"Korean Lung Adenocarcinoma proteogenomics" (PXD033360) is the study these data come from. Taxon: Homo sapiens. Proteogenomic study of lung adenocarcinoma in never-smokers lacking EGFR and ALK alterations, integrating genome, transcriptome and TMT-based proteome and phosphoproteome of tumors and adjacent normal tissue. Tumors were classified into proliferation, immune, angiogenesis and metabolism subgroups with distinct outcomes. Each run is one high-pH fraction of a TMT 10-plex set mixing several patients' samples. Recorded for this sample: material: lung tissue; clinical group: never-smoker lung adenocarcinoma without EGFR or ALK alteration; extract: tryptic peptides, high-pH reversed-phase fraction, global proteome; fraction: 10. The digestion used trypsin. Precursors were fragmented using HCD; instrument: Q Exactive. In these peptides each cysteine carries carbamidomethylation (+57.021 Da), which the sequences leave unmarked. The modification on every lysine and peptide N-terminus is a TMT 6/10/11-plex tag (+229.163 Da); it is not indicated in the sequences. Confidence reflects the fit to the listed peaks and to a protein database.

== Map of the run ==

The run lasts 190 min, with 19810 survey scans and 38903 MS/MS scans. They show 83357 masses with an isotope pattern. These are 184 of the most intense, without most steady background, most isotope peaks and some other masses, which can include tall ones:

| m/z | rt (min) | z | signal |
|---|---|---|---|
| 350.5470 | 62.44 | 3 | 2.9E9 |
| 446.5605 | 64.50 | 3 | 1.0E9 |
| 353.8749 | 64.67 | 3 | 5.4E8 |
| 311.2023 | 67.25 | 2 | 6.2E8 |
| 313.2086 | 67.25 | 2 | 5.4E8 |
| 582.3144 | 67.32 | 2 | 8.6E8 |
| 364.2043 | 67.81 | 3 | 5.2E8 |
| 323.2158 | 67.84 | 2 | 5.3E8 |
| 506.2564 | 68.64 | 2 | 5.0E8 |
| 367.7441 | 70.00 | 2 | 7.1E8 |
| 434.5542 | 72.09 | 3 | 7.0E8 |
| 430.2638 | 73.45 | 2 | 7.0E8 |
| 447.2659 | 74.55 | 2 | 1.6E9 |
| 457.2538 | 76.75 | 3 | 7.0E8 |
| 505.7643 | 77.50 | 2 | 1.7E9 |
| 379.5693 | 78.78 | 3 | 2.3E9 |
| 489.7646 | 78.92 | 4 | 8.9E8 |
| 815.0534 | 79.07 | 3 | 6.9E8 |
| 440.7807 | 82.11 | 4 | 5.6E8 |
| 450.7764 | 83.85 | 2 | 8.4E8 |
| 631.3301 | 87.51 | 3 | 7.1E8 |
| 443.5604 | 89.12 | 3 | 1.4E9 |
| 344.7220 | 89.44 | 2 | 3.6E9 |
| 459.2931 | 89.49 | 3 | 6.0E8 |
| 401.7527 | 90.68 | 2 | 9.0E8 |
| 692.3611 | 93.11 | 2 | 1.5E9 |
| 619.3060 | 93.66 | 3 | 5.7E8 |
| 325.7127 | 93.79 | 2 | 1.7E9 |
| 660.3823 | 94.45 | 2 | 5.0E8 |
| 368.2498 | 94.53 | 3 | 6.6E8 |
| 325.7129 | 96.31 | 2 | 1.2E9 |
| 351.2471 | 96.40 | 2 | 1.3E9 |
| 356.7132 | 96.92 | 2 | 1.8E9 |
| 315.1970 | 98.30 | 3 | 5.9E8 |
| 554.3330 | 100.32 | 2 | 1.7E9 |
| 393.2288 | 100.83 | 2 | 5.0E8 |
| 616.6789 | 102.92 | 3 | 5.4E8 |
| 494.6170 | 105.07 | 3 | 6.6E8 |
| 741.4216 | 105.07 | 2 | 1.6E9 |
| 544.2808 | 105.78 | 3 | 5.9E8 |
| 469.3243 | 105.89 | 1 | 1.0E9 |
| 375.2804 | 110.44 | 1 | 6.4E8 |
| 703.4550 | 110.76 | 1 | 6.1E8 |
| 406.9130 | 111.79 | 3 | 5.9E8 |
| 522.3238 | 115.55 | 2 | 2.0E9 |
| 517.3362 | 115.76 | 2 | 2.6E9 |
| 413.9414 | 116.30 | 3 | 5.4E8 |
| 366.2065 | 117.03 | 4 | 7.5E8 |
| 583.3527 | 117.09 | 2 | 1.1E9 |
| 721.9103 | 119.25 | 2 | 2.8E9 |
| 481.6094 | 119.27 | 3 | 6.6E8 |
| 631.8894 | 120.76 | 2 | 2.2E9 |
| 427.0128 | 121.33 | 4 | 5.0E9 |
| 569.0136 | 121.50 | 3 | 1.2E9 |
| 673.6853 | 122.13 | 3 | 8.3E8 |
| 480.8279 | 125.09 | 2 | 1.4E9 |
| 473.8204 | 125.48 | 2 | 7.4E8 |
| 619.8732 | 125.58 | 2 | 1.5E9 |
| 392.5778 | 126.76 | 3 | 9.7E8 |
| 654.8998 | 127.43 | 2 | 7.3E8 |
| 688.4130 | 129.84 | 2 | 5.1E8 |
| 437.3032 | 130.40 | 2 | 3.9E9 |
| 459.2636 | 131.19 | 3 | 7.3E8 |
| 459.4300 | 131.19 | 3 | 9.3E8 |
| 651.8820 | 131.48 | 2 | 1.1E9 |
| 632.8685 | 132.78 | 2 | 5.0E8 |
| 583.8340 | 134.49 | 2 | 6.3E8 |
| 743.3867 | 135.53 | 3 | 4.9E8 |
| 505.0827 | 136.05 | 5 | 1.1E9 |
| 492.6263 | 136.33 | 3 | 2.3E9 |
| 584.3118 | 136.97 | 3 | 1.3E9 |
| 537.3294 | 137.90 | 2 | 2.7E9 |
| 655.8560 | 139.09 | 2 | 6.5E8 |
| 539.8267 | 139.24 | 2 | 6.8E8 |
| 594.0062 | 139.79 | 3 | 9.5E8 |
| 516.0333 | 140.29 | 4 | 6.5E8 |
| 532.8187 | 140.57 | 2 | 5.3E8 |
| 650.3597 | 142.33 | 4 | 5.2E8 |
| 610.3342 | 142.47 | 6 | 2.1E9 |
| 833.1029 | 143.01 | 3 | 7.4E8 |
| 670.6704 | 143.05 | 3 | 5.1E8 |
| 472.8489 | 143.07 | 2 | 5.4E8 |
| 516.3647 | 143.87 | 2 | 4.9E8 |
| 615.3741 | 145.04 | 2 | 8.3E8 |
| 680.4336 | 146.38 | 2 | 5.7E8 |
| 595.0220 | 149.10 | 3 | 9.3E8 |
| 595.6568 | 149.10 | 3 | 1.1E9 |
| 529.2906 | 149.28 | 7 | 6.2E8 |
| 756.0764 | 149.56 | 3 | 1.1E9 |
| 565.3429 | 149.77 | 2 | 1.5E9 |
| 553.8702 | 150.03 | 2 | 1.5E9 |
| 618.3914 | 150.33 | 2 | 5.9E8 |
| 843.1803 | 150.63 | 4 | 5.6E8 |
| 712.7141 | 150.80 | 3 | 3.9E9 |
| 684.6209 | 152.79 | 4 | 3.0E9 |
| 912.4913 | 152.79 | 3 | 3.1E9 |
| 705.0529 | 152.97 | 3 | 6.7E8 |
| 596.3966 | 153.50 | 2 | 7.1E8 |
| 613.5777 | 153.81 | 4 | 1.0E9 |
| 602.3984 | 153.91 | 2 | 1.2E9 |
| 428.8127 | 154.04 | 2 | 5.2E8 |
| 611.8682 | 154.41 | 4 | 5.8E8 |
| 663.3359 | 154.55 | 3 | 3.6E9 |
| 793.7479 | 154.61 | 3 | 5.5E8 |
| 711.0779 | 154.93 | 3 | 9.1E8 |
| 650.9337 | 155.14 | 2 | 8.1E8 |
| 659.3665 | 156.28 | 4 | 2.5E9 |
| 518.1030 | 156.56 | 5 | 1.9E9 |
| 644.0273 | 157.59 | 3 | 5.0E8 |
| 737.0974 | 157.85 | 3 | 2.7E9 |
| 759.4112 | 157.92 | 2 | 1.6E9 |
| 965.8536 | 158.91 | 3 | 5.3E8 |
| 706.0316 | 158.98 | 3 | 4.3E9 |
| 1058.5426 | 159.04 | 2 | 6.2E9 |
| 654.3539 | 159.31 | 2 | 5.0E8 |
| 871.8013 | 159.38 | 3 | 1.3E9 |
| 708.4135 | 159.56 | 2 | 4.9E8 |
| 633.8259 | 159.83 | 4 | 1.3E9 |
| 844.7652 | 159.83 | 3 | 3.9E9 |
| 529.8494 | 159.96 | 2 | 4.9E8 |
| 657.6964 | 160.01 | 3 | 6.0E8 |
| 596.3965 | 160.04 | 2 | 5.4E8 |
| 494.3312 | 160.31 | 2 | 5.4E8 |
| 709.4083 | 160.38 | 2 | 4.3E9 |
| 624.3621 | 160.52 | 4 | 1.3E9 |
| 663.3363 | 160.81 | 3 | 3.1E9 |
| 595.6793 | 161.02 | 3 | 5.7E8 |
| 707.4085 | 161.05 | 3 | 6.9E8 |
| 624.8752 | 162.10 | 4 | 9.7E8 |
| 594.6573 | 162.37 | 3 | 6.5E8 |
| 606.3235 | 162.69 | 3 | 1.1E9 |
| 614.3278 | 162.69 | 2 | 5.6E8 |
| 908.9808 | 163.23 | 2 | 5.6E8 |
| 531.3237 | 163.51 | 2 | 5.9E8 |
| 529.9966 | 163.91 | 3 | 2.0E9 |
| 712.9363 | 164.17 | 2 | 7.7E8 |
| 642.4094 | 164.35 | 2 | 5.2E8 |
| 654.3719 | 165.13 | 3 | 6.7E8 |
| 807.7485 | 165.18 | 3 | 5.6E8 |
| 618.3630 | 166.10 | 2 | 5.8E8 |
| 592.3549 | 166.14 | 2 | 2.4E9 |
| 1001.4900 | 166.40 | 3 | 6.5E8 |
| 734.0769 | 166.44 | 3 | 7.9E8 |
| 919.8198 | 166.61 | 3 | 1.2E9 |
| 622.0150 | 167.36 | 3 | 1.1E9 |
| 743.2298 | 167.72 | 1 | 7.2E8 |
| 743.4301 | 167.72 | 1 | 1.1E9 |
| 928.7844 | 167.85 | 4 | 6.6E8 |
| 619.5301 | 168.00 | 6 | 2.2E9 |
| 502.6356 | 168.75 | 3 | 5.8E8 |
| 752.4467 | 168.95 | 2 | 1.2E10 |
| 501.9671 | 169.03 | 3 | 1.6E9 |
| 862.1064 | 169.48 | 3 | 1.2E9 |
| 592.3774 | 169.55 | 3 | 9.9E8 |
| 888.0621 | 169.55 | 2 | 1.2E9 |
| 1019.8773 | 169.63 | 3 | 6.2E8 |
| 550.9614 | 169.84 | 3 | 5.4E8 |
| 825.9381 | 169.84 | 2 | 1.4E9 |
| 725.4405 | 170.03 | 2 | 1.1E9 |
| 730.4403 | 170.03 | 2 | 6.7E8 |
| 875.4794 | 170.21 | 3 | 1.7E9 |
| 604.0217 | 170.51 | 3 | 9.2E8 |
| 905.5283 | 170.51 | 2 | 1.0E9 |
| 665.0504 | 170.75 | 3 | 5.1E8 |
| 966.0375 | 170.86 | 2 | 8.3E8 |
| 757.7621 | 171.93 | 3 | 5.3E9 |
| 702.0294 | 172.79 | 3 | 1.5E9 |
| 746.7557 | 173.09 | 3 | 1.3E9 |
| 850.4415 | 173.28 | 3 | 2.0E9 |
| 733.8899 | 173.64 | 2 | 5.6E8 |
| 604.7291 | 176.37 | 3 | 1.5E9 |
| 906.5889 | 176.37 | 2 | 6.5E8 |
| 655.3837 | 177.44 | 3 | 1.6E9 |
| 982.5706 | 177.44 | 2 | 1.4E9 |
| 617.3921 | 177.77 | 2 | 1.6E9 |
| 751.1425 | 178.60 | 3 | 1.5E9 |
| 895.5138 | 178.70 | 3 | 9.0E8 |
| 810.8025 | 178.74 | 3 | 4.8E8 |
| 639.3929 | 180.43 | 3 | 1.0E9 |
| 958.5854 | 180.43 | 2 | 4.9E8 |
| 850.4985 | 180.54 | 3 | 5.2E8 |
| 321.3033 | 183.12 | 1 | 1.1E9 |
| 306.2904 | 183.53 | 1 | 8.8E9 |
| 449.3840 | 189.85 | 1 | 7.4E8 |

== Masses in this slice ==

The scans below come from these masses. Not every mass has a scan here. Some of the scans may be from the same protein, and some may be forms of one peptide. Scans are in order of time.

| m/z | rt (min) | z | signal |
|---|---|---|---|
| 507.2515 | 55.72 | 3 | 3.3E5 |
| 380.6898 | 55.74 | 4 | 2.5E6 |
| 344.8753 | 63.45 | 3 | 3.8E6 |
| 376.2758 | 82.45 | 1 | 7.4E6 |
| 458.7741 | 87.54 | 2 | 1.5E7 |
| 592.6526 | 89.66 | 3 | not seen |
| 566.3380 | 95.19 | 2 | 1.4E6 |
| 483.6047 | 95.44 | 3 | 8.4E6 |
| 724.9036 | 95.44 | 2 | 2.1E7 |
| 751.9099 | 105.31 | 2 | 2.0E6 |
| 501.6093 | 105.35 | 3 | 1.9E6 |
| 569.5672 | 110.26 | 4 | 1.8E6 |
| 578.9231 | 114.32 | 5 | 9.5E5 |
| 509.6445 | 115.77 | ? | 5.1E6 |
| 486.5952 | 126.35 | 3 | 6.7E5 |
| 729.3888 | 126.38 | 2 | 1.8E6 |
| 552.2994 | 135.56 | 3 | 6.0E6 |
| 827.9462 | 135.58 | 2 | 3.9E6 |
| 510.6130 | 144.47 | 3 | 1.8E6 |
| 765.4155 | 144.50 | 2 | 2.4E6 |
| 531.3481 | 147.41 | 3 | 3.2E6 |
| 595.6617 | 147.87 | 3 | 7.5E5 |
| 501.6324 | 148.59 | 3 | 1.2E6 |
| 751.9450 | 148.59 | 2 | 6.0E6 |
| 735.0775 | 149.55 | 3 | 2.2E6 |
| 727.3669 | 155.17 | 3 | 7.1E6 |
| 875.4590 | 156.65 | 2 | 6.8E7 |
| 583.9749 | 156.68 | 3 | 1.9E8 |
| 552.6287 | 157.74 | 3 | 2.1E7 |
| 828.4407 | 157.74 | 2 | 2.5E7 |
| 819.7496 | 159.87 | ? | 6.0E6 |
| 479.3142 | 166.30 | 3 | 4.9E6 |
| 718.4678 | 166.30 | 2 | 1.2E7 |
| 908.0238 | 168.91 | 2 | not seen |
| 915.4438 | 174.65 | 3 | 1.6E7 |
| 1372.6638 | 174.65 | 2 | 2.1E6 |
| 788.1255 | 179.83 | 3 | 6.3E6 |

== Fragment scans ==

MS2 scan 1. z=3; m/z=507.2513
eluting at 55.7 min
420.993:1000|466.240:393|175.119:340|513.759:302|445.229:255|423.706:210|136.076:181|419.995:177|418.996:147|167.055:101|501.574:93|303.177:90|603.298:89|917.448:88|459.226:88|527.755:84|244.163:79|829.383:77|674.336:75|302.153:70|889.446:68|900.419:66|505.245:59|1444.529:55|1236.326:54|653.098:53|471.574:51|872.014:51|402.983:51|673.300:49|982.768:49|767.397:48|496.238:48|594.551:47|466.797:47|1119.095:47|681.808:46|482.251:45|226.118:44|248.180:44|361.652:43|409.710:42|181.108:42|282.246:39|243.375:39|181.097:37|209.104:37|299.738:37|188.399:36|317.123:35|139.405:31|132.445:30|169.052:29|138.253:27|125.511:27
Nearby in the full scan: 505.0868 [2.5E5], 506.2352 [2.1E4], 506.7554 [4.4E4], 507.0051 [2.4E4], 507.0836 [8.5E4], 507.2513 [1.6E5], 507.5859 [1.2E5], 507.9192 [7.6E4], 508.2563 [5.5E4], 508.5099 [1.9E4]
Suggested sequence: RECGNAHYQR
Probability: 99%
Fragment assignments:
m/z 136.08: Y immonium
m/z 175.12: y1+
m/z 302.15: y4++
m/z 303.18: y2+
m/z 423.71: b5++
m/z 459.23: b6++
m/z 466.24: y3+
m/z 501.57: p-NH3+++
m/z 527.76: b7++
m/z 603.30: y4+
m/z 674.34: y5+
m/z 829.38: b5-NH3+
m/z 889.45: a6+
m/z 900.42: b6-NH3+
m/z 917.45: b6+

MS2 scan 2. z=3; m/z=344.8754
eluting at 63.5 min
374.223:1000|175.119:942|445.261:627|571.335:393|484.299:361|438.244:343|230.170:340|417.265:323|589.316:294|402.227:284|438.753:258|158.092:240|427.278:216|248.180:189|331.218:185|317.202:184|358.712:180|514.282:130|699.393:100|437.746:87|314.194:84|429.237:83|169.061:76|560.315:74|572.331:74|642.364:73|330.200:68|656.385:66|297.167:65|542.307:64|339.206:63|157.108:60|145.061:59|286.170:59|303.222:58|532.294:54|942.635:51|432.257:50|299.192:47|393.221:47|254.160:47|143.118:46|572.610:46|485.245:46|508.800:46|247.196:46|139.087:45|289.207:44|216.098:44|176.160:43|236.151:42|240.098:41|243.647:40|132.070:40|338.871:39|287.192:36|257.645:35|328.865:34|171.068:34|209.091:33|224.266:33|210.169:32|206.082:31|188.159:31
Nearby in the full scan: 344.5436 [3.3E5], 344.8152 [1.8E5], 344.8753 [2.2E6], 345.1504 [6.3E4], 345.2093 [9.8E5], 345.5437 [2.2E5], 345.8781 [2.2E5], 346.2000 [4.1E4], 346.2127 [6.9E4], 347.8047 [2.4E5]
Suggested sequence: SGASGLRR
Probability: 95%
Fragment assignments:
m/z 145.06: internal-SG
m/z 157.11: y1-H2O+
m/z 158.09: y1-NH3+
m/z 175.12: y1+
m/z 216.10: internal-GAS
m/z 230.17: whole tag
m/z 286.17: y5-NH3++
m/z 289.21: a1+
m/z 314.19: y2-NH3+
m/z 317.20: b1+
m/z 330.20: y6++
m/z 331.22: y2+
m/z 338.87: p-H2O+++
m/z 358.71: y7++
m/z 374.22: b2+
m/z 417.27: a3+
m/z 427.28: y3-NH3+
m/z 445.26: b3+
m/z 484.30: y4-NH3+
m/z 514.28: b4-H2O+
m/z 532.29: b4+
m/z 571.34: y5-NH3+
m/z 589.32: b5+
m/z 642.36: y6-NH3+
m/z 699.39: y7-NH3+

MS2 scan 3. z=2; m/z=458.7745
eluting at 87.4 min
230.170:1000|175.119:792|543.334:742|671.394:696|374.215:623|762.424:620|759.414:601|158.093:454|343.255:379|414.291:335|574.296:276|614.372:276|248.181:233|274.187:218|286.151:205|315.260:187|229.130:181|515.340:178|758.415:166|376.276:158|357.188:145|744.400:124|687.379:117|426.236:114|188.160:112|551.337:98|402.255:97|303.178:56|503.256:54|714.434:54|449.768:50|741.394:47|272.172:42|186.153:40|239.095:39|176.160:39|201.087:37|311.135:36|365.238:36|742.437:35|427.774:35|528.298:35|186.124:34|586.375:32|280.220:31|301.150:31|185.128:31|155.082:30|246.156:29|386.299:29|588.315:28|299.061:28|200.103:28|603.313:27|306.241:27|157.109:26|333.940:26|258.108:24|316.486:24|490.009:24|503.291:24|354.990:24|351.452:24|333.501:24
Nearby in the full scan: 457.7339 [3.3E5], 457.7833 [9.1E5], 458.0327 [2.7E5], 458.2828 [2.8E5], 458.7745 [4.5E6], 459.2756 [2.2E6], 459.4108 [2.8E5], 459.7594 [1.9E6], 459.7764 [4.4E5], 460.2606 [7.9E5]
Suggested sequence: LAEAGAR
Probability: 99%
Fragment assignments:
m/z 157.11: y1-H2O+
m/z 158.09: y1-NH3+
m/z 175.12: y1+
m/z 200.10: internal-AGA
m/z 201.09: internal-AE
m/z 229.13: y2-NH3+
m/z 230.17: whole tag
m/z 246.16: y2+
m/z 258.11: internal-EAG
m/z 286.15: y3-NH3+
m/z 303.18: y3+
m/z 315.26: a1+
m/z 343.26: b1+
m/z 357.19: y4-NH3+
m/z 374.22: y4+
m/z 386.30: a2+
m/z 414.29: b2+
m/z 449.77: p-H2O++
m/z 503.26: y5+
m/z 515.34: a3+
m/z 543.33: b3+
m/z 574.30: y6+
m/z 586.38: a4+
m/z 614.37: b4+
m/z 671.39: b5+
m/z 714.43: a6+
m/z 742.44: b6+

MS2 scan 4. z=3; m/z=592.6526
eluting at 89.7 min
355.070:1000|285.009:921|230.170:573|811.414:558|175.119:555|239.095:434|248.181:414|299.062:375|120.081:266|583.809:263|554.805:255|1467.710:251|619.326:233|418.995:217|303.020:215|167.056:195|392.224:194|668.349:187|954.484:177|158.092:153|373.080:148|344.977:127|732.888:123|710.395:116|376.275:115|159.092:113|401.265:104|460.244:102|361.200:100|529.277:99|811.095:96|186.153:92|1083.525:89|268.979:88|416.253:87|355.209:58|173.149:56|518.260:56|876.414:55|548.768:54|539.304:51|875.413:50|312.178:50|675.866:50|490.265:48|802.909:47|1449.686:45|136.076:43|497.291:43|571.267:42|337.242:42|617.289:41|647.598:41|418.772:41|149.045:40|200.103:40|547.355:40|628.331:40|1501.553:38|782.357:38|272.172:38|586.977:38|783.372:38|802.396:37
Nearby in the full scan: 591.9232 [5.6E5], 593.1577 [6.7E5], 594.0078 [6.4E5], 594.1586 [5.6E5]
Suggested sequence: NKYEDEINHR
Probability: 99%
Fragment assignments:
m/z 136.08: Y immonium
m/z 158.09: y1-NH3+
m/z 175.12: y1+
m/z 230.17: whole tag
m/z 312.18: y2+
m/z 497.29: b4++
m/z 539.30: y4+
m/z 554.81: b5++
m/z 586.98: p-NH3+++
m/z 619.33: b6++
m/z 668.35: y5+
m/z 675.87: b7++
m/z 732.89: b8++
m/z 783.37: y6+

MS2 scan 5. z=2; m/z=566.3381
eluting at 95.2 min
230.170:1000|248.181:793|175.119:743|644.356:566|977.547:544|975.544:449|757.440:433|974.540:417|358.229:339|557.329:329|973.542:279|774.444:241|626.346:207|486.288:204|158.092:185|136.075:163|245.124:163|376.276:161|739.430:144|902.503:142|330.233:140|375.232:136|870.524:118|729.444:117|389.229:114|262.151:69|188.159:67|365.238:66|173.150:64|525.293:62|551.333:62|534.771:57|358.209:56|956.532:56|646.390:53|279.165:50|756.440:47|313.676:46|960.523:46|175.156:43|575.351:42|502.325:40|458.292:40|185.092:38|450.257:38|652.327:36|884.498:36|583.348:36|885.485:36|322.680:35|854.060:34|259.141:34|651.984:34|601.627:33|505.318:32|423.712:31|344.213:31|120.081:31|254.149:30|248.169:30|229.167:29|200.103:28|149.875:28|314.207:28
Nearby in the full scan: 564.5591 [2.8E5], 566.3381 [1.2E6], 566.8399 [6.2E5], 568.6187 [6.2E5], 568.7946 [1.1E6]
Suggested sequence: QQASIISR
Probability: 99%
Fragment assignments:
m/z 158.09: y1-NH3+
m/z 175.12: y1+
m/z 200.10: internal-QA
m/z 230.17: whole tag
m/z 245.12: y2-NH3+
m/z 262.15: y2+
m/z 314.21: internal-SII
m/z 330.23: a1+
m/z 358.21: y3-NH3+
m/z 358.23: b1+
m/z 375.23: y3+
m/z 458.29: a2+
m/z 486.29: b2+
m/z 557.33: b3+
m/z 575.35: y5+
m/z 626.35: b4-H2O+
m/z 644.36: b4+
m/z 646.39: y6+
m/z 729.44: a5+
m/z 739.43: b5-H2O+
m/z 756.44: y7-H2O+
m/z 757.44: b5+
m/z 774.44: y7+
m/z 870.52: b6+

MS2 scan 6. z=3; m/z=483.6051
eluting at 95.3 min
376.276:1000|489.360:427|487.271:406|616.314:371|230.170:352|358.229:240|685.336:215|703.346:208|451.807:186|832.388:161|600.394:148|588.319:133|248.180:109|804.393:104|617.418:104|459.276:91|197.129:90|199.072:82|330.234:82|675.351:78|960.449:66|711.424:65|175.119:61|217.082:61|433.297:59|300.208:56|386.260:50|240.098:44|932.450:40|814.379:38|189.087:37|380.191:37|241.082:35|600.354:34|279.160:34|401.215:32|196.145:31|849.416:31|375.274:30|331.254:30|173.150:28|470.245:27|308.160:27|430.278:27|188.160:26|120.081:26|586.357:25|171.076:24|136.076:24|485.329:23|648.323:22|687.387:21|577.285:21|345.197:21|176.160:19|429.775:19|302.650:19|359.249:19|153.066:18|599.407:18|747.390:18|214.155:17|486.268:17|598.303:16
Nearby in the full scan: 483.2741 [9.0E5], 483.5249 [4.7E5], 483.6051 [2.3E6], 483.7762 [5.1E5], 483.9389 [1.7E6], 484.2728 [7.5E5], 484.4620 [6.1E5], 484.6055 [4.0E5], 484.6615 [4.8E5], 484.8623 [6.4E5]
Suggested sequence: QEESEQIK
Probability: 99%
Fragment assignments:
m/z 189.09: internal-ES-CO
m/z 199.07: internal-ES-H2O
m/z 217.08: internal-ES
m/z 230.17: whole tag
m/z 330.23: a1+
m/z 358.23: b1+
m/z 359.25: y1-NH3+
m/z 376.28: y1+
m/z 459.28: a2+
m/z 470.25: b2-NH3+
m/z 487.27: b2+
m/z 489.36: y2+
m/z 588.32: a3+
m/z 598.30: b3-H2O+
m/z 599.41: y3-H2O+
m/z 600.39: y3-NH3+
m/z 616.31: b3+
m/z 617.42: y3+
m/z 675.35: a4+
m/z 685.34: b4-H2O+
m/z 703.35: b4+
m/z 804.39: a5+
m/z 814.38: b5-H2O+
m/z 832.39: b5+
m/z 932.45: a6+
m/z 960.45: b6+

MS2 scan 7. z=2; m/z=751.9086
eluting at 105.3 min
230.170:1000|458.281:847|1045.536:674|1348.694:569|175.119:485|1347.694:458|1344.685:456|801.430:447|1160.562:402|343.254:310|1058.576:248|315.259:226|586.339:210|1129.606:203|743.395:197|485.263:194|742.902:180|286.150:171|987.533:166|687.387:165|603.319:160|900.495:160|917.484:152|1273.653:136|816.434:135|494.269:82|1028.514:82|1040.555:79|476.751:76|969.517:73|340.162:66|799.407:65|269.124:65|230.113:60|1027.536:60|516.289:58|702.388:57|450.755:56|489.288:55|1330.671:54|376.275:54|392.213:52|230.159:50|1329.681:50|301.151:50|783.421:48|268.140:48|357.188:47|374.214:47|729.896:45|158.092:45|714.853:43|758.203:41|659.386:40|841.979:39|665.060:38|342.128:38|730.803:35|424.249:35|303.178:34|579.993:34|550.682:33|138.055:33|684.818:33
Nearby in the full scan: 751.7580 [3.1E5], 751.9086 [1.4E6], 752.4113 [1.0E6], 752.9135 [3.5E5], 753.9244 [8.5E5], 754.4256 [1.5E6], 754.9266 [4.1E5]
Suggested sequence: LDQTNVSAAAQR
Probability: 99%
Fragment assignments:
m/z 158.09: y1-NH3+
m/z 175.12: y1+
m/z 230.11: internal-QT
m/z 230.17: whole tag
m/z 286.15: y2-NH3+
m/z 301.15: internal-NVS
m/z 303.18: y2+
m/z 315.26: a1+
m/z 343.25: b1+
m/z 357.19: y3-NH3+
m/z 374.21: y3+
m/z 458.28: b2+
m/z 516.29: y5+
m/z 586.34: b3+
m/z 603.32: y6+
m/z 687.39: b4+
m/z 702.39: y7+
m/z 742.90: p-H2O++
m/z 743.40: p-NH3++
m/z 783.42: b5-H2O+
m/z 799.41: y8-NH3+
m/z 801.43: b5+
m/z 816.43: y8+
m/z 900.50: b6+
m/z 917.48: y9+
m/z 969.52: b7-H2O+
m/z 987.53: b7+
m/z 1027.54: y10-H2O+
m/z 1028.51: y10-NH3+
m/z 1040.56: b8-H2O+
m/z 1045.54: y10+
m/z 1058.58: b8+
m/z 1129.61: b9+
m/z 1160.56: y11+

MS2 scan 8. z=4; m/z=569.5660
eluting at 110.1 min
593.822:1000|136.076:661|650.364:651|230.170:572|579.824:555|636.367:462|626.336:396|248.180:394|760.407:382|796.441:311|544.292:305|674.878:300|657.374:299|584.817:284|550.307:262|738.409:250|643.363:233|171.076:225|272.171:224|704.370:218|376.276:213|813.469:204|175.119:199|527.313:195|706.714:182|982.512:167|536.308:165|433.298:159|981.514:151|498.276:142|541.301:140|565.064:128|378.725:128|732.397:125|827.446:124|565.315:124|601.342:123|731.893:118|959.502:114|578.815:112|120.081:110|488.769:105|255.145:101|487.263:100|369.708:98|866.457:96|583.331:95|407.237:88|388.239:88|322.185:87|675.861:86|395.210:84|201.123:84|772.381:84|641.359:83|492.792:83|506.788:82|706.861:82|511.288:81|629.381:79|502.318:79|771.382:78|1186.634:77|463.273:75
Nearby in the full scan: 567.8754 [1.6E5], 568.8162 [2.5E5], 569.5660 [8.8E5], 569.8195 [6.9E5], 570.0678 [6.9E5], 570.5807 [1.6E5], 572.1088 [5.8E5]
Suggested sequence: SARPGGLGSSSLYGLGASRPR
Probability: 99%
Fragment assignments:
m/z 136.08: Y immonium
m/z 175.12: y1+
m/z 201.12: internal-SL
m/z 230.17: whole tag
m/z 255.15: y2-NH3+
m/z 272.17: y2+
m/z 322.19: y6++
m/z 369.71: b6-NH3++
m/z 378.73: y7++
m/z 388.24: b2+
m/z 407.24: y8++
m/z 463.27: b8++
m/z 488.77: y9++
m/z 498.28: y4-NH3+
m/z 506.79: b9++
m/z 527.31: b3-NH3+
m/z 536.31: y10-H2O++
m/z 541.30: b10-H2O++
m/z 550.31: b10++
m/z 565.06: p-H2O++++
m/z 565.32: p-NH3++++
m/z 579.82: y11-H2O++
m/z 584.82: b11-H2O++
m/z 593.82: b11++
m/z 626.34: y6-NH3+
m/z 641.36: b12-H2O++
m/z 643.36: y6+
m/z 650.36: b12++
m/z 675.86: y13++
m/z 704.37: y14++
m/z 731.89: b13++
m/z 732.40: b13++ iso1
m/z 738.41: b6-NH3+
m/z 760.41: b14++
m/z 796.44: y8-NH3+
m/z 813.47: y8+
m/z 866.46: y18++
m/z 959.50: y9-NH3+
m/z 1186.63: b11+

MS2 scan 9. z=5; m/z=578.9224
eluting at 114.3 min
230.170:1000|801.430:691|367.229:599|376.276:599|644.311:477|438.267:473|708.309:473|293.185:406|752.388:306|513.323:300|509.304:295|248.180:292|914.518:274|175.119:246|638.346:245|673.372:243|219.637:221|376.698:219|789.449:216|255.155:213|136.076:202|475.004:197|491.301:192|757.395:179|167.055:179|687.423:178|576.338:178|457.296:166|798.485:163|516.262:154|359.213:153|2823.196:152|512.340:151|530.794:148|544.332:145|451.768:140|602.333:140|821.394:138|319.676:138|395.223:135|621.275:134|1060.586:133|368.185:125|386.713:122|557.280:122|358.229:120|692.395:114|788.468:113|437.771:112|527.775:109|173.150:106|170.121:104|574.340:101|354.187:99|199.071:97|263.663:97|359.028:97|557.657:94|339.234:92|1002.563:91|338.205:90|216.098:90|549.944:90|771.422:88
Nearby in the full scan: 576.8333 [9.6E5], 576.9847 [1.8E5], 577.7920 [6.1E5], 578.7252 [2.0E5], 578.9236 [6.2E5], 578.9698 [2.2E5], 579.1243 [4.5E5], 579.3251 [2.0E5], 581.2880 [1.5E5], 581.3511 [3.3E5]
Suggested sequence: HAAENPGKYNILGTNTIM[+15.9949]DK
Probability: 80%
Lower-ranked matches: HAAENP[+15.9949]GKYNILGTNTIMDK (prob. 10%)
Fragment assignments for the leading candidate:
m/z 136.08: Y immonium
m/z 219.64: b2++
m/z 230.17: whole tag
m/z 255.16: b3++
m/z 319.68: b4++
m/z 339.23: a1+
m/z 367.23: b1+
m/z 368.19: b5-NH3++
m/z 376.28: y1+
m/z 376.70: b5++
m/z 438.27: b2+
m/z 491.30: y2+
m/z 509.30: b3+
m/z 512.34: internal-PGK
m/z 574.34: y3-CH4SO+
m/z 638.35: b4+
m/z 687.42: y4-CH4SO+
m/z 692.40: internal-GKYN
m/z 752.39: b5+
m/z 788.47: y5-CH4SO+
m/z 789.45: internal-PGKYN
m/z 1060.59: y8-CH4SO+

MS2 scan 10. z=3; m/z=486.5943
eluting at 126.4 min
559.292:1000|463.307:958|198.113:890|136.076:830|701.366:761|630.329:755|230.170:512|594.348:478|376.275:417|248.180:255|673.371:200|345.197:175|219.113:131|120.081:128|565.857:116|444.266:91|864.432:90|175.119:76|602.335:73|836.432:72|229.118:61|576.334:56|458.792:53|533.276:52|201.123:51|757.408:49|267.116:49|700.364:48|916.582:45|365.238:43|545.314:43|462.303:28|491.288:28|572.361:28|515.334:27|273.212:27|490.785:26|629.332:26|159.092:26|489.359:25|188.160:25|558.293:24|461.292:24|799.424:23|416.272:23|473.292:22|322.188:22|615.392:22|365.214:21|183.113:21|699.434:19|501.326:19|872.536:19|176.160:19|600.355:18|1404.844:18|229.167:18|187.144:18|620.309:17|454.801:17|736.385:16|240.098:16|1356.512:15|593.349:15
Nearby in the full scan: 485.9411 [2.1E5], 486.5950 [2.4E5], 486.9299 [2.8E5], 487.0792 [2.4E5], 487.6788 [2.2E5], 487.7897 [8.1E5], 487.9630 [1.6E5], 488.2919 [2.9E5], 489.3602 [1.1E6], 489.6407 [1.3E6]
Suggested sequence: DVDAAYMSK
Probability: 99%
Fragment assignments:
m/z 136.08: Y immonium
m/z 230.17: whole tag
m/z 345.20: b1+
m/z 376.28: y1+
m/z 416.27: a2+
m/z 444.27: b2+
m/z 463.31: y2+
m/z 559.29: b3+
m/z 576.33: y3-H2O+
m/z 594.35: y3+
m/z 602.34: a4+
m/z 630.33: b4+
m/z 673.37: a5+
m/z 701.37: b5+
m/z 757.41: y4+
m/z 836.43: a6+
m/z 864.43: b6+

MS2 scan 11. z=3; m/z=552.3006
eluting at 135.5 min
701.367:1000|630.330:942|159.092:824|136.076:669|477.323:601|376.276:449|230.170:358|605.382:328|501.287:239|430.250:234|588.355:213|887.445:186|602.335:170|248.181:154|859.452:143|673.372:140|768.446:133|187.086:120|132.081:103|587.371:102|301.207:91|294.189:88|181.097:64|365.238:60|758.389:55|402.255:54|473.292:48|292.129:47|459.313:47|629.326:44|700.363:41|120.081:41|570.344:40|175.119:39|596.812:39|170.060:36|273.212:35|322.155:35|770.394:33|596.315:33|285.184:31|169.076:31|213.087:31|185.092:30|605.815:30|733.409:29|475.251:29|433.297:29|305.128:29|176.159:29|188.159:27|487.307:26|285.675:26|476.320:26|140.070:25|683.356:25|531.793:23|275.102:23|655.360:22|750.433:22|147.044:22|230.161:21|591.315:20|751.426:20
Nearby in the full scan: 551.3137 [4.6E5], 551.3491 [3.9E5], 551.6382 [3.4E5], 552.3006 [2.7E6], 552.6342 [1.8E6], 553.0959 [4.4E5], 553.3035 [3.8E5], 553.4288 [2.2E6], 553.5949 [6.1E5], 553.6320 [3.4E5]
Suggested sequence: AEAEAWYQTK
Probability: 99%
Fragment assignments:
m/z 136.08: Y immonium
m/z 159.09: W immonium
m/z 230.16: y2-H2O++
m/z 230.17: whole tag
m/z 273.21: a1+
m/z 292.13: internal-YQ
m/z 294.19: y3-H2O++
m/z 301.21: b1+
m/z 376.28: y1+
m/z 402.26: a2+
m/z 430.25: b2+
m/z 459.31: y2-H2O+
m/z 473.29: a3+
m/z 477.32: y2+
m/z 501.29: b3+
m/z 587.37: y3-H2O+
m/z 588.36: y3-NH3+
m/z 602.34: a4+
m/z 605.38: y3+
m/z 630.33: b4+
m/z 673.37: a5+
m/z 683.36: b5-H2O+
m/z 701.37: b5+
m/z 750.43: y4-H2O+
m/z 751.43: y4-NH3+
m/z 768.45: y4+
m/z 859.45: a6+
m/z 887.45: b6+

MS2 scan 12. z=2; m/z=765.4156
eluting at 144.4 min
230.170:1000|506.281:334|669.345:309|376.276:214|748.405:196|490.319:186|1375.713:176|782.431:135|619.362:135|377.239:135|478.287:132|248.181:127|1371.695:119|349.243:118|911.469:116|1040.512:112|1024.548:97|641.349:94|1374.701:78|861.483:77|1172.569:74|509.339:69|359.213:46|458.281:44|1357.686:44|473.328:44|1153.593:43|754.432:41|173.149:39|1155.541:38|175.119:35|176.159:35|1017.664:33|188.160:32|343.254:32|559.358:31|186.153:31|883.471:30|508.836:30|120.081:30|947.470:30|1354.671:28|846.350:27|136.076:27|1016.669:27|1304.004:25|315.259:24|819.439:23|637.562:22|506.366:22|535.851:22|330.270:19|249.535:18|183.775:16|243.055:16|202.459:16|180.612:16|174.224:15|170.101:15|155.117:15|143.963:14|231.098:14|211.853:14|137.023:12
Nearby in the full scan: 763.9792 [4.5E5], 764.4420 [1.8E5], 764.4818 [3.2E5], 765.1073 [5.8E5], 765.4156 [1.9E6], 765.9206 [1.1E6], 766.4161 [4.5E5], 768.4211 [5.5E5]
Suggested sequence: FEYIEENK
Probability: 99%
Fragment assignments:
m/z 120.08: F immonium
m/z 136.08: Y immonium
m/z 230.17: whole tag
m/z 349.24: a1+
m/z 376.28: y1+
m/z 377.24: b1+
m/z 478.29: a2+
m/z 490.32: y2+
m/z 506.28: b2+
m/z 619.36: y3+
m/z 641.35: a3+
m/z 669.35: b3+
m/z 748.41: y4+
m/z 754.43: a4+
m/z 782.43: b4+
m/z 861.48: y5+
m/z 883.47: a5+
m/z 911.47: b5+
m/z 1024.55: y6+
m/z 1040.51: b6+
m/z 1153.59: y7+

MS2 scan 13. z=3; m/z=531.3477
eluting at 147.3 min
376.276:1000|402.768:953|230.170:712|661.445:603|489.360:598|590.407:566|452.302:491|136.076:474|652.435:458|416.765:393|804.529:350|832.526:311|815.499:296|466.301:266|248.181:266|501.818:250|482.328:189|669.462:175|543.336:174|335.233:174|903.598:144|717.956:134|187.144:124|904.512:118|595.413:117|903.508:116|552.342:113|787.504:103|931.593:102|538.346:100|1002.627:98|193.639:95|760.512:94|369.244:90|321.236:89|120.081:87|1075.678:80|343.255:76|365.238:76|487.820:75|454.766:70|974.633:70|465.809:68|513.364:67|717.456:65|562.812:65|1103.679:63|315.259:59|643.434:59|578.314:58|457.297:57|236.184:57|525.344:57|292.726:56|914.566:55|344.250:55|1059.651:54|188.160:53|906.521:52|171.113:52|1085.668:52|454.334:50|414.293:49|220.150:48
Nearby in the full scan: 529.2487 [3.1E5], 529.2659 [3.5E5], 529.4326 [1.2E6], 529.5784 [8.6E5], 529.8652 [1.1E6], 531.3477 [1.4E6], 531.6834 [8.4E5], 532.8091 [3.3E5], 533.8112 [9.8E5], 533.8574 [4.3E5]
Suggested sequence: RLLGYVATLK
Probability: 99%
Fragment assignments:
m/z 136.08: Y immonium
m/z 171.11: internal-LG
m/z 193.64: b1++
m/z 230.17: whole tag
m/z 335.23: b4++
m/z 376.28: y1+
m/z 416.77: b5++
m/z 457.30: b6-H2O++
m/z 466.30: b6++
m/z 482.33: b2-NH3+
m/z 489.36: y2+
m/z 501.82: b7++
m/z 525.34: p-H2O+++
m/z 543.34: b8-H2O++
m/z 552.34: b8++
m/z 590.41: y3+
m/z 595.41: b3-NH3+
m/z 643.43: y4-H2O+
m/z 652.44: b4-NH3+
m/z 661.45: y4+
m/z 669.46: b4+
m/z 760.51: y5+
m/z 804.53: a5+
m/z 815.50: b5-NH3+
m/z 832.53: b5+
m/z 903.60: a6+
m/z 914.57: b6-NH3+
m/z 931.59: b6+
m/z 974.63: a7+
m/z 1002.63: b7+
m/z 1075.68: y8-H2O+
m/z 1085.67: b8-H2O+
m/z 1103.68: b8+

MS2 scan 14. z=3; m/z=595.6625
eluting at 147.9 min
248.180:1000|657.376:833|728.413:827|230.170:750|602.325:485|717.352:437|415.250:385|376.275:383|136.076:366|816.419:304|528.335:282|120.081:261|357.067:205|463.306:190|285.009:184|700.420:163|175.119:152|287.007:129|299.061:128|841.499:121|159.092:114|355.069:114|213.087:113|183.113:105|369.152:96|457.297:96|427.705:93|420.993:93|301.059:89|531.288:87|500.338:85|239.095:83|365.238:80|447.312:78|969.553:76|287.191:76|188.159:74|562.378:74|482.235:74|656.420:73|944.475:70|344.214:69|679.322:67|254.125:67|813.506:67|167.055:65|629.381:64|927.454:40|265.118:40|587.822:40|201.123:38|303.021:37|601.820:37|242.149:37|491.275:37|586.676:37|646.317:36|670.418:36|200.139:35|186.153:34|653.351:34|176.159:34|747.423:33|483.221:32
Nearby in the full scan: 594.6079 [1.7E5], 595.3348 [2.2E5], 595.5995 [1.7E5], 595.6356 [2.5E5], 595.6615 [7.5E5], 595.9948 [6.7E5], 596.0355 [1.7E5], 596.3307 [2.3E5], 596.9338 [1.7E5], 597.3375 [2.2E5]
Suggested sequence: GQLEALQVDGGRLEA
Probability: 99%
Fragment assignments:
m/z 230.17: whole tag
m/z 287.19: b1+
m/z 415.25: b2+
m/z 500.34: a3+
m/z 528.34: b3+
m/z 602.33: y6+
m/z 629.38: a4+
m/z 657.38: b4+
m/z 700.42: a5+
m/z 717.35: y7+
m/z 728.41: b5+
m/z 813.51: a6+
m/z 816.42: y8+
m/z 841.50: b6+
m/z 927.45: y9-NH3+
m/z 944.48: y9+
m/z 969.55: b7+

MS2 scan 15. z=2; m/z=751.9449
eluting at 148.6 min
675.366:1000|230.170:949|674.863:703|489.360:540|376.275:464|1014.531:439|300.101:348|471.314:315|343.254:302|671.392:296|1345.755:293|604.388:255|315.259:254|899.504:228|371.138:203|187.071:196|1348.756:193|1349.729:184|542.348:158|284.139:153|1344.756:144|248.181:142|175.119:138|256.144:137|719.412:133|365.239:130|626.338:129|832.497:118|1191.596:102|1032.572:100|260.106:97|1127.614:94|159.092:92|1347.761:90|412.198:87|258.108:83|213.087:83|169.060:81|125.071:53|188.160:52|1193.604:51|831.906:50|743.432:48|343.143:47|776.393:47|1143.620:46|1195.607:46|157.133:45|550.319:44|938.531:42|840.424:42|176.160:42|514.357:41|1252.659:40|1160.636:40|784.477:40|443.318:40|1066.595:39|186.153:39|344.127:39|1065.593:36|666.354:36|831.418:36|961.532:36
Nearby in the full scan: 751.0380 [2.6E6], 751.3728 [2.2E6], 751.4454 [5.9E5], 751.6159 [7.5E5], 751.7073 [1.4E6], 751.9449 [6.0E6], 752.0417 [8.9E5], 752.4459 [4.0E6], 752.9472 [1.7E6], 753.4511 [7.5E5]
Suggested sequence: LQAEIDN[+0.9840]IK
Probability: 99%
Fragment assignments:
m/z 230.17: whole tag
m/z 315.26: a1+
m/z 343.25: b1+
m/z 376.28: y1+
m/z 443.32: a2+
m/z 471.31: b2+
m/z 489.36: y2+
m/z 514.36: a3+
m/z 542.35: b3+
m/z 604.39: y3+
m/z 671.39: b4+
m/z 719.41: y4+
m/z 743.43: p-NH3++
m/z 784.48: b5+
m/z 832.50: y5+
m/z 899.50: b6+
m/z 961.53: y6+
m/z 1014.53: b7+
m/z 1032.57: y7+
m/z 1127.61: b8+
m/z 1160.64: y8+

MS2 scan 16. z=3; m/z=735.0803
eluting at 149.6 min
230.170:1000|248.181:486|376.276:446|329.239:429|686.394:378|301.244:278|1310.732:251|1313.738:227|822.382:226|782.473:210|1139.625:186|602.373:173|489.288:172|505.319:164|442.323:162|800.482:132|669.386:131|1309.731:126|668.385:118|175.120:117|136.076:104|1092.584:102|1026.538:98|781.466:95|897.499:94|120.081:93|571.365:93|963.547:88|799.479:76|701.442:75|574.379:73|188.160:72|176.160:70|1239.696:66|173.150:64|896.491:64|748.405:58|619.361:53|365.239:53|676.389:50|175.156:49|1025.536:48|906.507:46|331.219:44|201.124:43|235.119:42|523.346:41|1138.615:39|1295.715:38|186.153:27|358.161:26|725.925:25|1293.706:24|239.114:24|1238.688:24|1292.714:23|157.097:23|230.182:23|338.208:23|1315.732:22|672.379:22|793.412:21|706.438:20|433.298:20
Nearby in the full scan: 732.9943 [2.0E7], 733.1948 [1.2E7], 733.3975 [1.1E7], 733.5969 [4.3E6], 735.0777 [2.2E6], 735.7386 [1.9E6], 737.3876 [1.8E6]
Suggested sequence: not identified

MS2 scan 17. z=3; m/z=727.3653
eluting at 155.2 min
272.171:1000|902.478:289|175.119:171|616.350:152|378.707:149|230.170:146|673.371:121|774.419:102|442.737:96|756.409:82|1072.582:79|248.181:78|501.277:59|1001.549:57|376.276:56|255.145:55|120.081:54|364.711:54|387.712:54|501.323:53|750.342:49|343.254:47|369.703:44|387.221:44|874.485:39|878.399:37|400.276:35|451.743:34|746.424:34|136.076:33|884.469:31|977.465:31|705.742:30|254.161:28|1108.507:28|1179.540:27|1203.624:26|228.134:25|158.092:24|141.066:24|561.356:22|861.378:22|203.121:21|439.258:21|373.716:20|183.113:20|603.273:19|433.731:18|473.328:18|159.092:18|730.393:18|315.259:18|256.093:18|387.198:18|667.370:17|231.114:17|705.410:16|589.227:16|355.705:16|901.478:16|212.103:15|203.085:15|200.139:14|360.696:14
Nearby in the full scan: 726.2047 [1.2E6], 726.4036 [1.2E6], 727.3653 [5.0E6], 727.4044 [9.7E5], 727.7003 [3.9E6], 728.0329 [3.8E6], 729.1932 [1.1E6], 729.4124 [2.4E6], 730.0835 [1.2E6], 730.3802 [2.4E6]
Suggested sequence: IGTDGTQVAMVQFTDDPR
Probability: 99%
Fragment assignments:
m/z 120.08: F immonium
m/z 158.09: y1-NH3+
m/z 175.12: y1+
m/z 200.14: internal-QV-CO
m/z 203.09: internal-AM
m/z 203.12: internal-MV-CO
m/z 228.13: internal-QV
m/z 230.17: whole tag
m/z 231.11: internal-MV
m/z 254.16: y2-H2O+
m/z 255.15: y2-NH3+
m/z 272.17: y2+
m/z 315.26: a1+
m/z 343.25: b1+
m/z 387.20: y3+
m/z 400.28: b2+
m/z 473.33: a3+
m/z 501.32: b3+
m/z 603.27: y5+
m/z 616.35: b4+
m/z 673.37: b5+
m/z 746.42: a6+
m/z 750.34: y6+
m/z 756.41: b6-H2O+
m/z 774.42: b6+
m/z 861.38: y7-NH3+
m/z 874.49: a7+
m/z 878.40: y7+
m/z 884.47: b7-H2O+
m/z 902.48: b7+
m/z 977.47: y8+
m/z 1001.55: b8+
m/z 1072.58: b9+
m/z 1108.51: y9+
m/z 1179.54: y10+
m/z 1203.62: b10+

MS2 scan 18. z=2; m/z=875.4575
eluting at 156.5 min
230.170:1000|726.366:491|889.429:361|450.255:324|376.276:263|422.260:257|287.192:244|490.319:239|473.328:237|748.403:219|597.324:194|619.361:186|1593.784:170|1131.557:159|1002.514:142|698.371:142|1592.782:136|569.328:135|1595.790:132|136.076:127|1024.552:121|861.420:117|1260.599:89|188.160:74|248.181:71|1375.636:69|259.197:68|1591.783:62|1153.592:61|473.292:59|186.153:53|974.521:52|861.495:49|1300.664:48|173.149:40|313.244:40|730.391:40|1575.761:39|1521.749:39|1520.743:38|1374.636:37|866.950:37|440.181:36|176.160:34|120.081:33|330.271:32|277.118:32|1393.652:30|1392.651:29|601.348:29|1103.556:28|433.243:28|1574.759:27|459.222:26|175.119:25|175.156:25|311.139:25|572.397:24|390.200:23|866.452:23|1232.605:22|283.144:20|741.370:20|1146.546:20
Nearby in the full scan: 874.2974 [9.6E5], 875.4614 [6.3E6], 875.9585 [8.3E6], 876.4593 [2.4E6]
Relative to scan 12, this peptide measures about 220.08 Da heavier. Recurring here: scan 12's y1+, y2+, y3+, y4+, y5+, y6+ and y7+. Moved by the same mass: that scan's b1+ to 597.32 (b3+ here), b2+ to 726.37 (b4+ here), b3+ to 889.43 (b5+ here), b4+ to 1002.51 (b6+ here), b5+ to 1131.56 (b7+ here).
Suggested sequence: GYFEYIEENK
Probability: 99%
Fragment assignments:
m/z 120.08: F immonium
m/z 136.08: Y immonium
m/z 230.17: whole tag
m/z 259.20: a1+
m/z 277.12: internal-FE
m/z 283.14: internal-YF-CO
m/z 287.19: b1+
m/z 311.14: internal-YF
m/z 376.28: y1+
m/z 422.26: a2+
m/z 440.18: internal-YFE
m/z 450.26: b2+
m/z 473.29: y2-NH3+
m/z 490.32: y2+
m/z 569.33: a3+
m/z 597.32: b3+
m/z 601.35: y3-H2O+
m/z 619.36: y3+
m/z 698.37: a4+
m/z 726.37: b4+
m/z 730.39: y4-H2O+
m/z 748.40: y4+
m/z 861.50: y5+
m/z 866.45: p-H2O++
m/z 866.95: p-NH3++
m/z 889.43: b5+
m/z 974.52: a6+
m/z 1002.51: b6+
m/z 1024.55: y6+
m/z 1103.56: a7+
m/z 1131.56: b7+
m/z 1153.59: y7+
m/z 1232.61: a8+
m/z 1260.60: b8+
m/z 1300.66: y8+
m/z 1374.64: b9+

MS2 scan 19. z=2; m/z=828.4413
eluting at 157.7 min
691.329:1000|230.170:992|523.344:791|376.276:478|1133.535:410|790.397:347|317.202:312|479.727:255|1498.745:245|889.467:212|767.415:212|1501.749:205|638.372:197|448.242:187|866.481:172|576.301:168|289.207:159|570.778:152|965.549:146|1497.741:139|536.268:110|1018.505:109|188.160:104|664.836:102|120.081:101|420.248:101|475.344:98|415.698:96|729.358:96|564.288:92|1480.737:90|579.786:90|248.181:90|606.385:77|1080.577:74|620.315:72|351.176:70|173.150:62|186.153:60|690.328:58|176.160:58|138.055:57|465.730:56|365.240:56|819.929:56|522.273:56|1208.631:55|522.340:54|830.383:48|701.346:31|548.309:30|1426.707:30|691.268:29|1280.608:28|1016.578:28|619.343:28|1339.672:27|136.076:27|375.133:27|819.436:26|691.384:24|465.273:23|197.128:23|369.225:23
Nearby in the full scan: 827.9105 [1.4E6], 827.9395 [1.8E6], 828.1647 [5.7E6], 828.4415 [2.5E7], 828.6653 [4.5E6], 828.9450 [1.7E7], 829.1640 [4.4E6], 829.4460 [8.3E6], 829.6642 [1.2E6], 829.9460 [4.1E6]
Suggested sequence: SMQDVVEDFK
Probability: 99%
Fragment assignments:
m/z 120.08: F immonium
m/z 230.17: whole tag
m/z 289.21: a1+
m/z 317.20: b1+
m/z 375.13: internal-MQD
m/z 376.28: y1+
m/z 420.25: a2+
m/z 448.24: b2+
m/z 523.34: y2+
m/z 548.31: a3+
m/z 576.30: b3+
m/z 638.37: y3+
m/z 691.33: b4+
m/z 767.42: y4+
m/z 790.40: b5+
m/z 819.44: p-H2O++
m/z 819.93: p-NH3++
m/z 866.48: y5+
m/z 889.47: b6+
m/z 965.55: y6+
m/z 1018.51: b7+
m/z 1080.58: y7+
m/z 1133.54: b8+
m/z 1208.63: y8+
m/z 1280.61: b9+
m/z 1339.67: y9+

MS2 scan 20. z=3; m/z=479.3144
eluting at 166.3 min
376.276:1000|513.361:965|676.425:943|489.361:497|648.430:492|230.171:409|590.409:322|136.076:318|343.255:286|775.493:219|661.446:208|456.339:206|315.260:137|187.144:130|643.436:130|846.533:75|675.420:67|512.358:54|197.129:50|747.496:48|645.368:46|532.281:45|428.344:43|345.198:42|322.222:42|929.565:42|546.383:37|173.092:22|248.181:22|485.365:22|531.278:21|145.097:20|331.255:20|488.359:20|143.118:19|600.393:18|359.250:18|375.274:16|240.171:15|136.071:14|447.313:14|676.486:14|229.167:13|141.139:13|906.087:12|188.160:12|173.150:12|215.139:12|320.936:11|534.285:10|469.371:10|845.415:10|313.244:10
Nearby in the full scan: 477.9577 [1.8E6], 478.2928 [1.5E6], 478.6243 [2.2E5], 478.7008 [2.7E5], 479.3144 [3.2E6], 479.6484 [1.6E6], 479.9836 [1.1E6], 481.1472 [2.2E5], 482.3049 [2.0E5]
Relative to scan 13, the neutral mass is about 156.10 Da lighter. The peaks in common include scan 13's y1+, y2+, y3+ and y4+. Shifted by that mass: scan 13's b4+ to 513.36 (b3+ here), b5+ to 676.43 (b4+ here), b6+ to 775.49 (b5+ here), b7+ to 846.53 (b6+ here).
Suggested sequence: LLGYVATLK
Probability: 99%
Fragment assignments:
m/z 136.08: Y immonium
m/z 145.10: internal-AT-CO
m/z 173.09: internal-AT
m/z 187.14: internal-TL-CO
m/z 197.13: internal-TL-H2O
m/z 215.14: internal-TL
m/z 230.17: whole tag
m/z 315.26: a1+
m/z 322.22: y4-H2O++
m/z 343.26: b1+
m/z 359.25: y1-NH3+
m/z 376.28: y1+
m/z 428.34: a2+
m/z 456.34: b2+
m/z 485.37: a3+
m/z 489.36: y2+
m/z 513.36: b3+
m/z 590.41: y3+
m/z 643.44: y4-H2O+
m/z 648.43: a4+
m/z 661.45: y4+
m/z 676.43: b4+
m/z 747.50: a5+
m/z 775.49: b5+
m/z 846.53: b6+
m/z 929.57: b7-H2O+

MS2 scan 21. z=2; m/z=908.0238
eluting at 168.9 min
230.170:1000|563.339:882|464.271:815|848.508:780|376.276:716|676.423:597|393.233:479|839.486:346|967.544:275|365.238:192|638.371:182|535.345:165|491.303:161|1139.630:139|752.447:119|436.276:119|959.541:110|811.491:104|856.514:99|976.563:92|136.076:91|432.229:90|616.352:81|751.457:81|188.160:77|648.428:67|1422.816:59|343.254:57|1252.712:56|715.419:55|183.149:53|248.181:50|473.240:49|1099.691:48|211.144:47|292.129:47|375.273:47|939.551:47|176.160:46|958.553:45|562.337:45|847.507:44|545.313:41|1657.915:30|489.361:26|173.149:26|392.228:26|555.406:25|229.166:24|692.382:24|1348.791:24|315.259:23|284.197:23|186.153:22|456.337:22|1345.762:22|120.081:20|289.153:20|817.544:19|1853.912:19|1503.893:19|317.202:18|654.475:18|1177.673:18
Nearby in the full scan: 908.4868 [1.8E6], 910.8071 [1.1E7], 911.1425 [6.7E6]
Suggested sequence: YAVLYQPLFDK
Probability: 99%
Fragment assignments:
m/z 120.08: F immonium
m/z 136.08: Y immonium
m/z 183.15: internal-PL-CO
m/z 211.14: internal-PL
m/z 230.17: whole tag
m/z 284.20: internal-AVL
m/z 292.13: internal-YQ
m/z 365.24: a1+
m/z 376.28: y1+
m/z 393.23: b1+
m/z 436.28: a2+
m/z 464.27: b2+
m/z 473.24: internal-PLFD
m/z 491.30: y2+
m/z 535.35: a3+
m/z 563.34: b3+
m/z 638.37: y3+
m/z 648.43: a4+
m/z 676.42: b4+
m/z 751.46: y4+
m/z 811.49: a5+
m/z 839.49: b5+
m/z 848.51: y5+
m/z 939.55: a6+
m/z 958.55: y6-H2O+
m/z 959.54: y6-NH3+
m/z 967.54: b6+
m/z 976.56: y6+
m/z 1139.63: y7+
m/z 1177.67: b8+
m/z 1252.71: y8+
m/z 1422.82: y10+

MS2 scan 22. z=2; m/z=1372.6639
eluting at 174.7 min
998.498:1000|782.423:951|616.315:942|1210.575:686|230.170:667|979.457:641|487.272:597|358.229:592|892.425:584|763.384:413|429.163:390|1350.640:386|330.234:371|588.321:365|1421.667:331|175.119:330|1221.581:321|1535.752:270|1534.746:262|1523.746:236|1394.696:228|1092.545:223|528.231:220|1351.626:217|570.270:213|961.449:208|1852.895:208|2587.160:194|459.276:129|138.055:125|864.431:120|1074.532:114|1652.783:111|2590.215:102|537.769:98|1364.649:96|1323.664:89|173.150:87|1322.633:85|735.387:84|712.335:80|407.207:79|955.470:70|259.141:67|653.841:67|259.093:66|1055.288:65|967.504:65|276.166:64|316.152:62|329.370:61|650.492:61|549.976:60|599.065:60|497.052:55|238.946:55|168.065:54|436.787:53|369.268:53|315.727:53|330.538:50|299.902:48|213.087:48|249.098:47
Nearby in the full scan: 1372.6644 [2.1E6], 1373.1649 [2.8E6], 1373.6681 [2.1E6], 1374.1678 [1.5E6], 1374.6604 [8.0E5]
Suggested sequence: QEEFESIEEALPDTDVLYMTR
Probability: 99%
Fragment assignments:
m/z 175.12: y1+
m/z 213.09: internal-PD
m/z 230.17: whole tag
m/z 259.09: internal-EE
m/z 259.14: y2-NH3+
m/z 276.17: y2+
m/z 316.15: internal-TDV
m/z 330.23: a1+
m/z 358.23: b1+
m/z 407.21: y3+
m/z 429.16: internal-PDTD
m/z 459.28: a2+
m/z 487.27: b2+
m/z 528.23: internal-PDTDV
m/z 570.27: y4+
m/z 588.32: a3+
m/z 616.32: b3+
m/z 735.39: a4+
m/z 763.38: b4+
m/z 782.42: y6+
m/z 864.43: a5+
m/z 892.43: b5+
m/z 961.45: b6-H2O+
m/z 979.46: b6+
m/z 998.50: y8+
m/z 1074.53: b7-H2O+
m/z 1092.55: b7+
m/z 1210.58: y10+
m/z 1221.58: b8+
m/z 1323.66: y11+
m/z 1394.70: y12+
m/z 1421.67: b10+
m/z 1523.75: y13+
m/z 1534.75: b11+
m/z 1535.75: b11+ iso1
m/z 1652.78: y14+
m/z 1852.90: y16+

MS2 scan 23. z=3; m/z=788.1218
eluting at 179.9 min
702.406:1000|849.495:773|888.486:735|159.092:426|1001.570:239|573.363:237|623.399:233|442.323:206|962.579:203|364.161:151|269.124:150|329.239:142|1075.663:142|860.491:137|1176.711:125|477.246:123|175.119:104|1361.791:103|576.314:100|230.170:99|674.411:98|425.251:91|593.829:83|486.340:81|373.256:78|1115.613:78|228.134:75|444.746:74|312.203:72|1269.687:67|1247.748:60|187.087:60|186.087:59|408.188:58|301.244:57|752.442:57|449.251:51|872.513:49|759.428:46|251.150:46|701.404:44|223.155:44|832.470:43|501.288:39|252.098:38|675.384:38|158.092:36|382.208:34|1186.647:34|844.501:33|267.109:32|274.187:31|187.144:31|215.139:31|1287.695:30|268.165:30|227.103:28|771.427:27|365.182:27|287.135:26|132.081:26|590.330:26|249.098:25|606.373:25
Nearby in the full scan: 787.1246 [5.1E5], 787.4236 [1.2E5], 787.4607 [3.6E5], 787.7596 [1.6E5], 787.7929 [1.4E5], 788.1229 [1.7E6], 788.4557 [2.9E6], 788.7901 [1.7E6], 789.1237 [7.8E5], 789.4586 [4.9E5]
Suggested sequence: VLMEWINATLLPEHIVVR
Probability: 99%
Fragment assignments:
m/z 158.09: y1-NH3+
m/z 159.09: W immonium
m/z 175.12: y1+
m/z 186.09: internal-NA
m/z 187.14: internal-TL-CO
m/z 215.14: internal-TL
m/z 223.16: internal-HI-CO
m/z 227.10: internal-PE
m/z 228.13: internal-IN
m/z 230.17: whole tag
m/z 249.10: internal-EH-H2O
m/z 251.15: internal-HI
m/z 267.11: internal-EH
m/z 269.12: internal-NAT-H2O
m/z 274.19: y2+
m/z 287.14: internal-NAT
m/z 301.24: a1+
m/z 312.20: y5++
m/z 329.24: b1+
m/z 364.16: internal-PEH
m/z 373.26: y3+
m/z 425.25: y7++
m/z 442.32: b2+
m/z 477.25: internal-LPEH
m/z 486.34: y4+
m/z 573.36: b3+
m/z 576.31: internal-PEHIV
m/z 606.37: y5-NH3+
m/z 623.40: y5+
m/z 674.41: a4+
m/z 675.38: internal-PEHIVV
m/z 702.41: b4+
m/z 752.44: y6+
m/z 832.47: y7-NH3+
m/z 849.50: y7+
m/z 860.49: a5+
m/z 888.49: b5+
m/z 962.58: y8+
m/z 1001.57: b6+
m/z 1075.66: y9+
m/z 1115.61: b7+
m/z 1176.71: y10+
m/z 1186.65: b8+
m/z 1247.75: y11+
m/z 1269.69: b9-H2O+
m/z 1287.70: b9+
m/z 1361.79: y12+

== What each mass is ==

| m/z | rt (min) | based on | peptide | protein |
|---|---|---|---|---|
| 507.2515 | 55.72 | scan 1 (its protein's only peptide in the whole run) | RECGNAHYQR | FKBP8 (rests on one peptide) |
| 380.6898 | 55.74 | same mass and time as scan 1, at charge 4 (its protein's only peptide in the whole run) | RECGNAHYQR | FKBP8 (rests on one peptide) |
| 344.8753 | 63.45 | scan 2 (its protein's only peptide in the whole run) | SGASGLRR | NHSL3 (rests on one peptide) |
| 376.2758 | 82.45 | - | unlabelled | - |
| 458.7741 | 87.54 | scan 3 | LAEAGAR | CAD |
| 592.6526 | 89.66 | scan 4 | NKYEDEINHR | KRT7 (or a close relative) |
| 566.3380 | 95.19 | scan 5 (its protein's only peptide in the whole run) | QQASIISR | IFT81 (rests on one peptide) |
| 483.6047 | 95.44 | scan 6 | QEESEQIK | KRT7 (or a close relative) |
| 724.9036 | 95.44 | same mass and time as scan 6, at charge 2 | QEESEQIK | KRT7 (or a close relative) |
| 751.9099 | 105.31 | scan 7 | LDQTNVSAAAQR | HNRNPU |
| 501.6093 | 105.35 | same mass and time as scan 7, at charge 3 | LDQTNVSAAAQR | HNRNPU |
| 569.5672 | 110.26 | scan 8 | SARPGGLGSSSLYGLGASRPR | KRT7 (or a close relative) |
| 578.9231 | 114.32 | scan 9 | HAAENPGKYNILGTNTIM[+15.9949]DK (site uncertain) | HNRNPU |
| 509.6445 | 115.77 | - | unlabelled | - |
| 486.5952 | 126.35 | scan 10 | DVDAAYMSK | KRT7 (or a close relative) |
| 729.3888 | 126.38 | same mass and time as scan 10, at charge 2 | DVDAAYMSK | KRT7 (or a close relative) |
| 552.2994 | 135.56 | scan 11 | AEAEAWYQTK | KRT7 (or a close relative) |
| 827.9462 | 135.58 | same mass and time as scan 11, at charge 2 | AEAEAWYQTK | KRT7 (or a close relative) |
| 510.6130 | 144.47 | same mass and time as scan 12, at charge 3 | FEYIEENK | HNRNPU |
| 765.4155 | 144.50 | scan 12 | FEYIEENK | HNRNPU |
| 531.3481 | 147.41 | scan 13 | RLLGYVATLK | CSDE1 |
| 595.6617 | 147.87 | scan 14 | GQLEALQVDGGRLEA | KRT7 (or a close relative) |
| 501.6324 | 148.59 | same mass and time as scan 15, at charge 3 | LQAEIDN[+0.9840]IK | KRT7 (or a close relative) |
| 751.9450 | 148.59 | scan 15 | LQAEIDN[+0.9840]IK | KRT7 (or a close relative) |
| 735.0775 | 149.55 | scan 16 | unlabelled | - |
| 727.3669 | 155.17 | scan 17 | IGTDGTQVAMVQFTDDPR | COL14A1 |
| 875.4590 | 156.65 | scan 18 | GYFEYIEENK | HNRNPU |
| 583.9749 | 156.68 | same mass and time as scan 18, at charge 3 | GYFEYIEENK | HNRNPU |
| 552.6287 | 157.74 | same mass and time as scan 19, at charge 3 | SMQDVVEDFK | KRT7 (or a close relative) |
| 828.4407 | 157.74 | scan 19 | SMQDVVEDFK | KRT7 (or a close relative) |
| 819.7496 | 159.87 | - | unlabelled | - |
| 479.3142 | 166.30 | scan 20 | LLGYVATLK | CSDE1 |
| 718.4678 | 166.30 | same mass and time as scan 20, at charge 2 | LLGYVATLK | CSDE1 |
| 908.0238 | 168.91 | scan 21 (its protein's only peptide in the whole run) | YAVLYQPLFDK | NAP1L1 (rests on one peptide) |
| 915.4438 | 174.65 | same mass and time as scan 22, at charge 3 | QEEFESIEEALPDTDVLYMTR | CAD |
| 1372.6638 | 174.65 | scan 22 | QEEFESIEEALPDTDVLYMTR | CAD |
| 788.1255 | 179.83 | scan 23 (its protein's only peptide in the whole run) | VLMEWINATLLPEHIVVR | PARVG (rests on one peptide) |

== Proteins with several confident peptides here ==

- Scans 3 and 22: 2 peptides of Multifunctional protein CAD (CAD, P27708). These scans cover residues 1522-1528 and 2126-2146 of its 2225 residues.
- Scans 4, 6, 8, 10, 11, 14, 15 and 19: 8 peptides of Keratin, type II cytoskeletal 7 (KRT7, P08729). These scans cover residues 28-48, 89-96, 150-164, 168-187, 200-208, 277-286 and 318-326 of its 469 residues. 1 of the peptides could also come from a close relative.
- Scans 7, 9, 12 and 18: 4 peptides of Heterogeneous nuclear ribonucleoprotein U (HNRNPU, Q00839). These scans cover residues 256-265, 517-536 and 579-590 of its 825 residues.
- Scans 13 and 20: 2 peptides of Cold shock domain-containing protein E1 (CSDE1, O75534). These scans cover residues 518-527 of its 798 residues.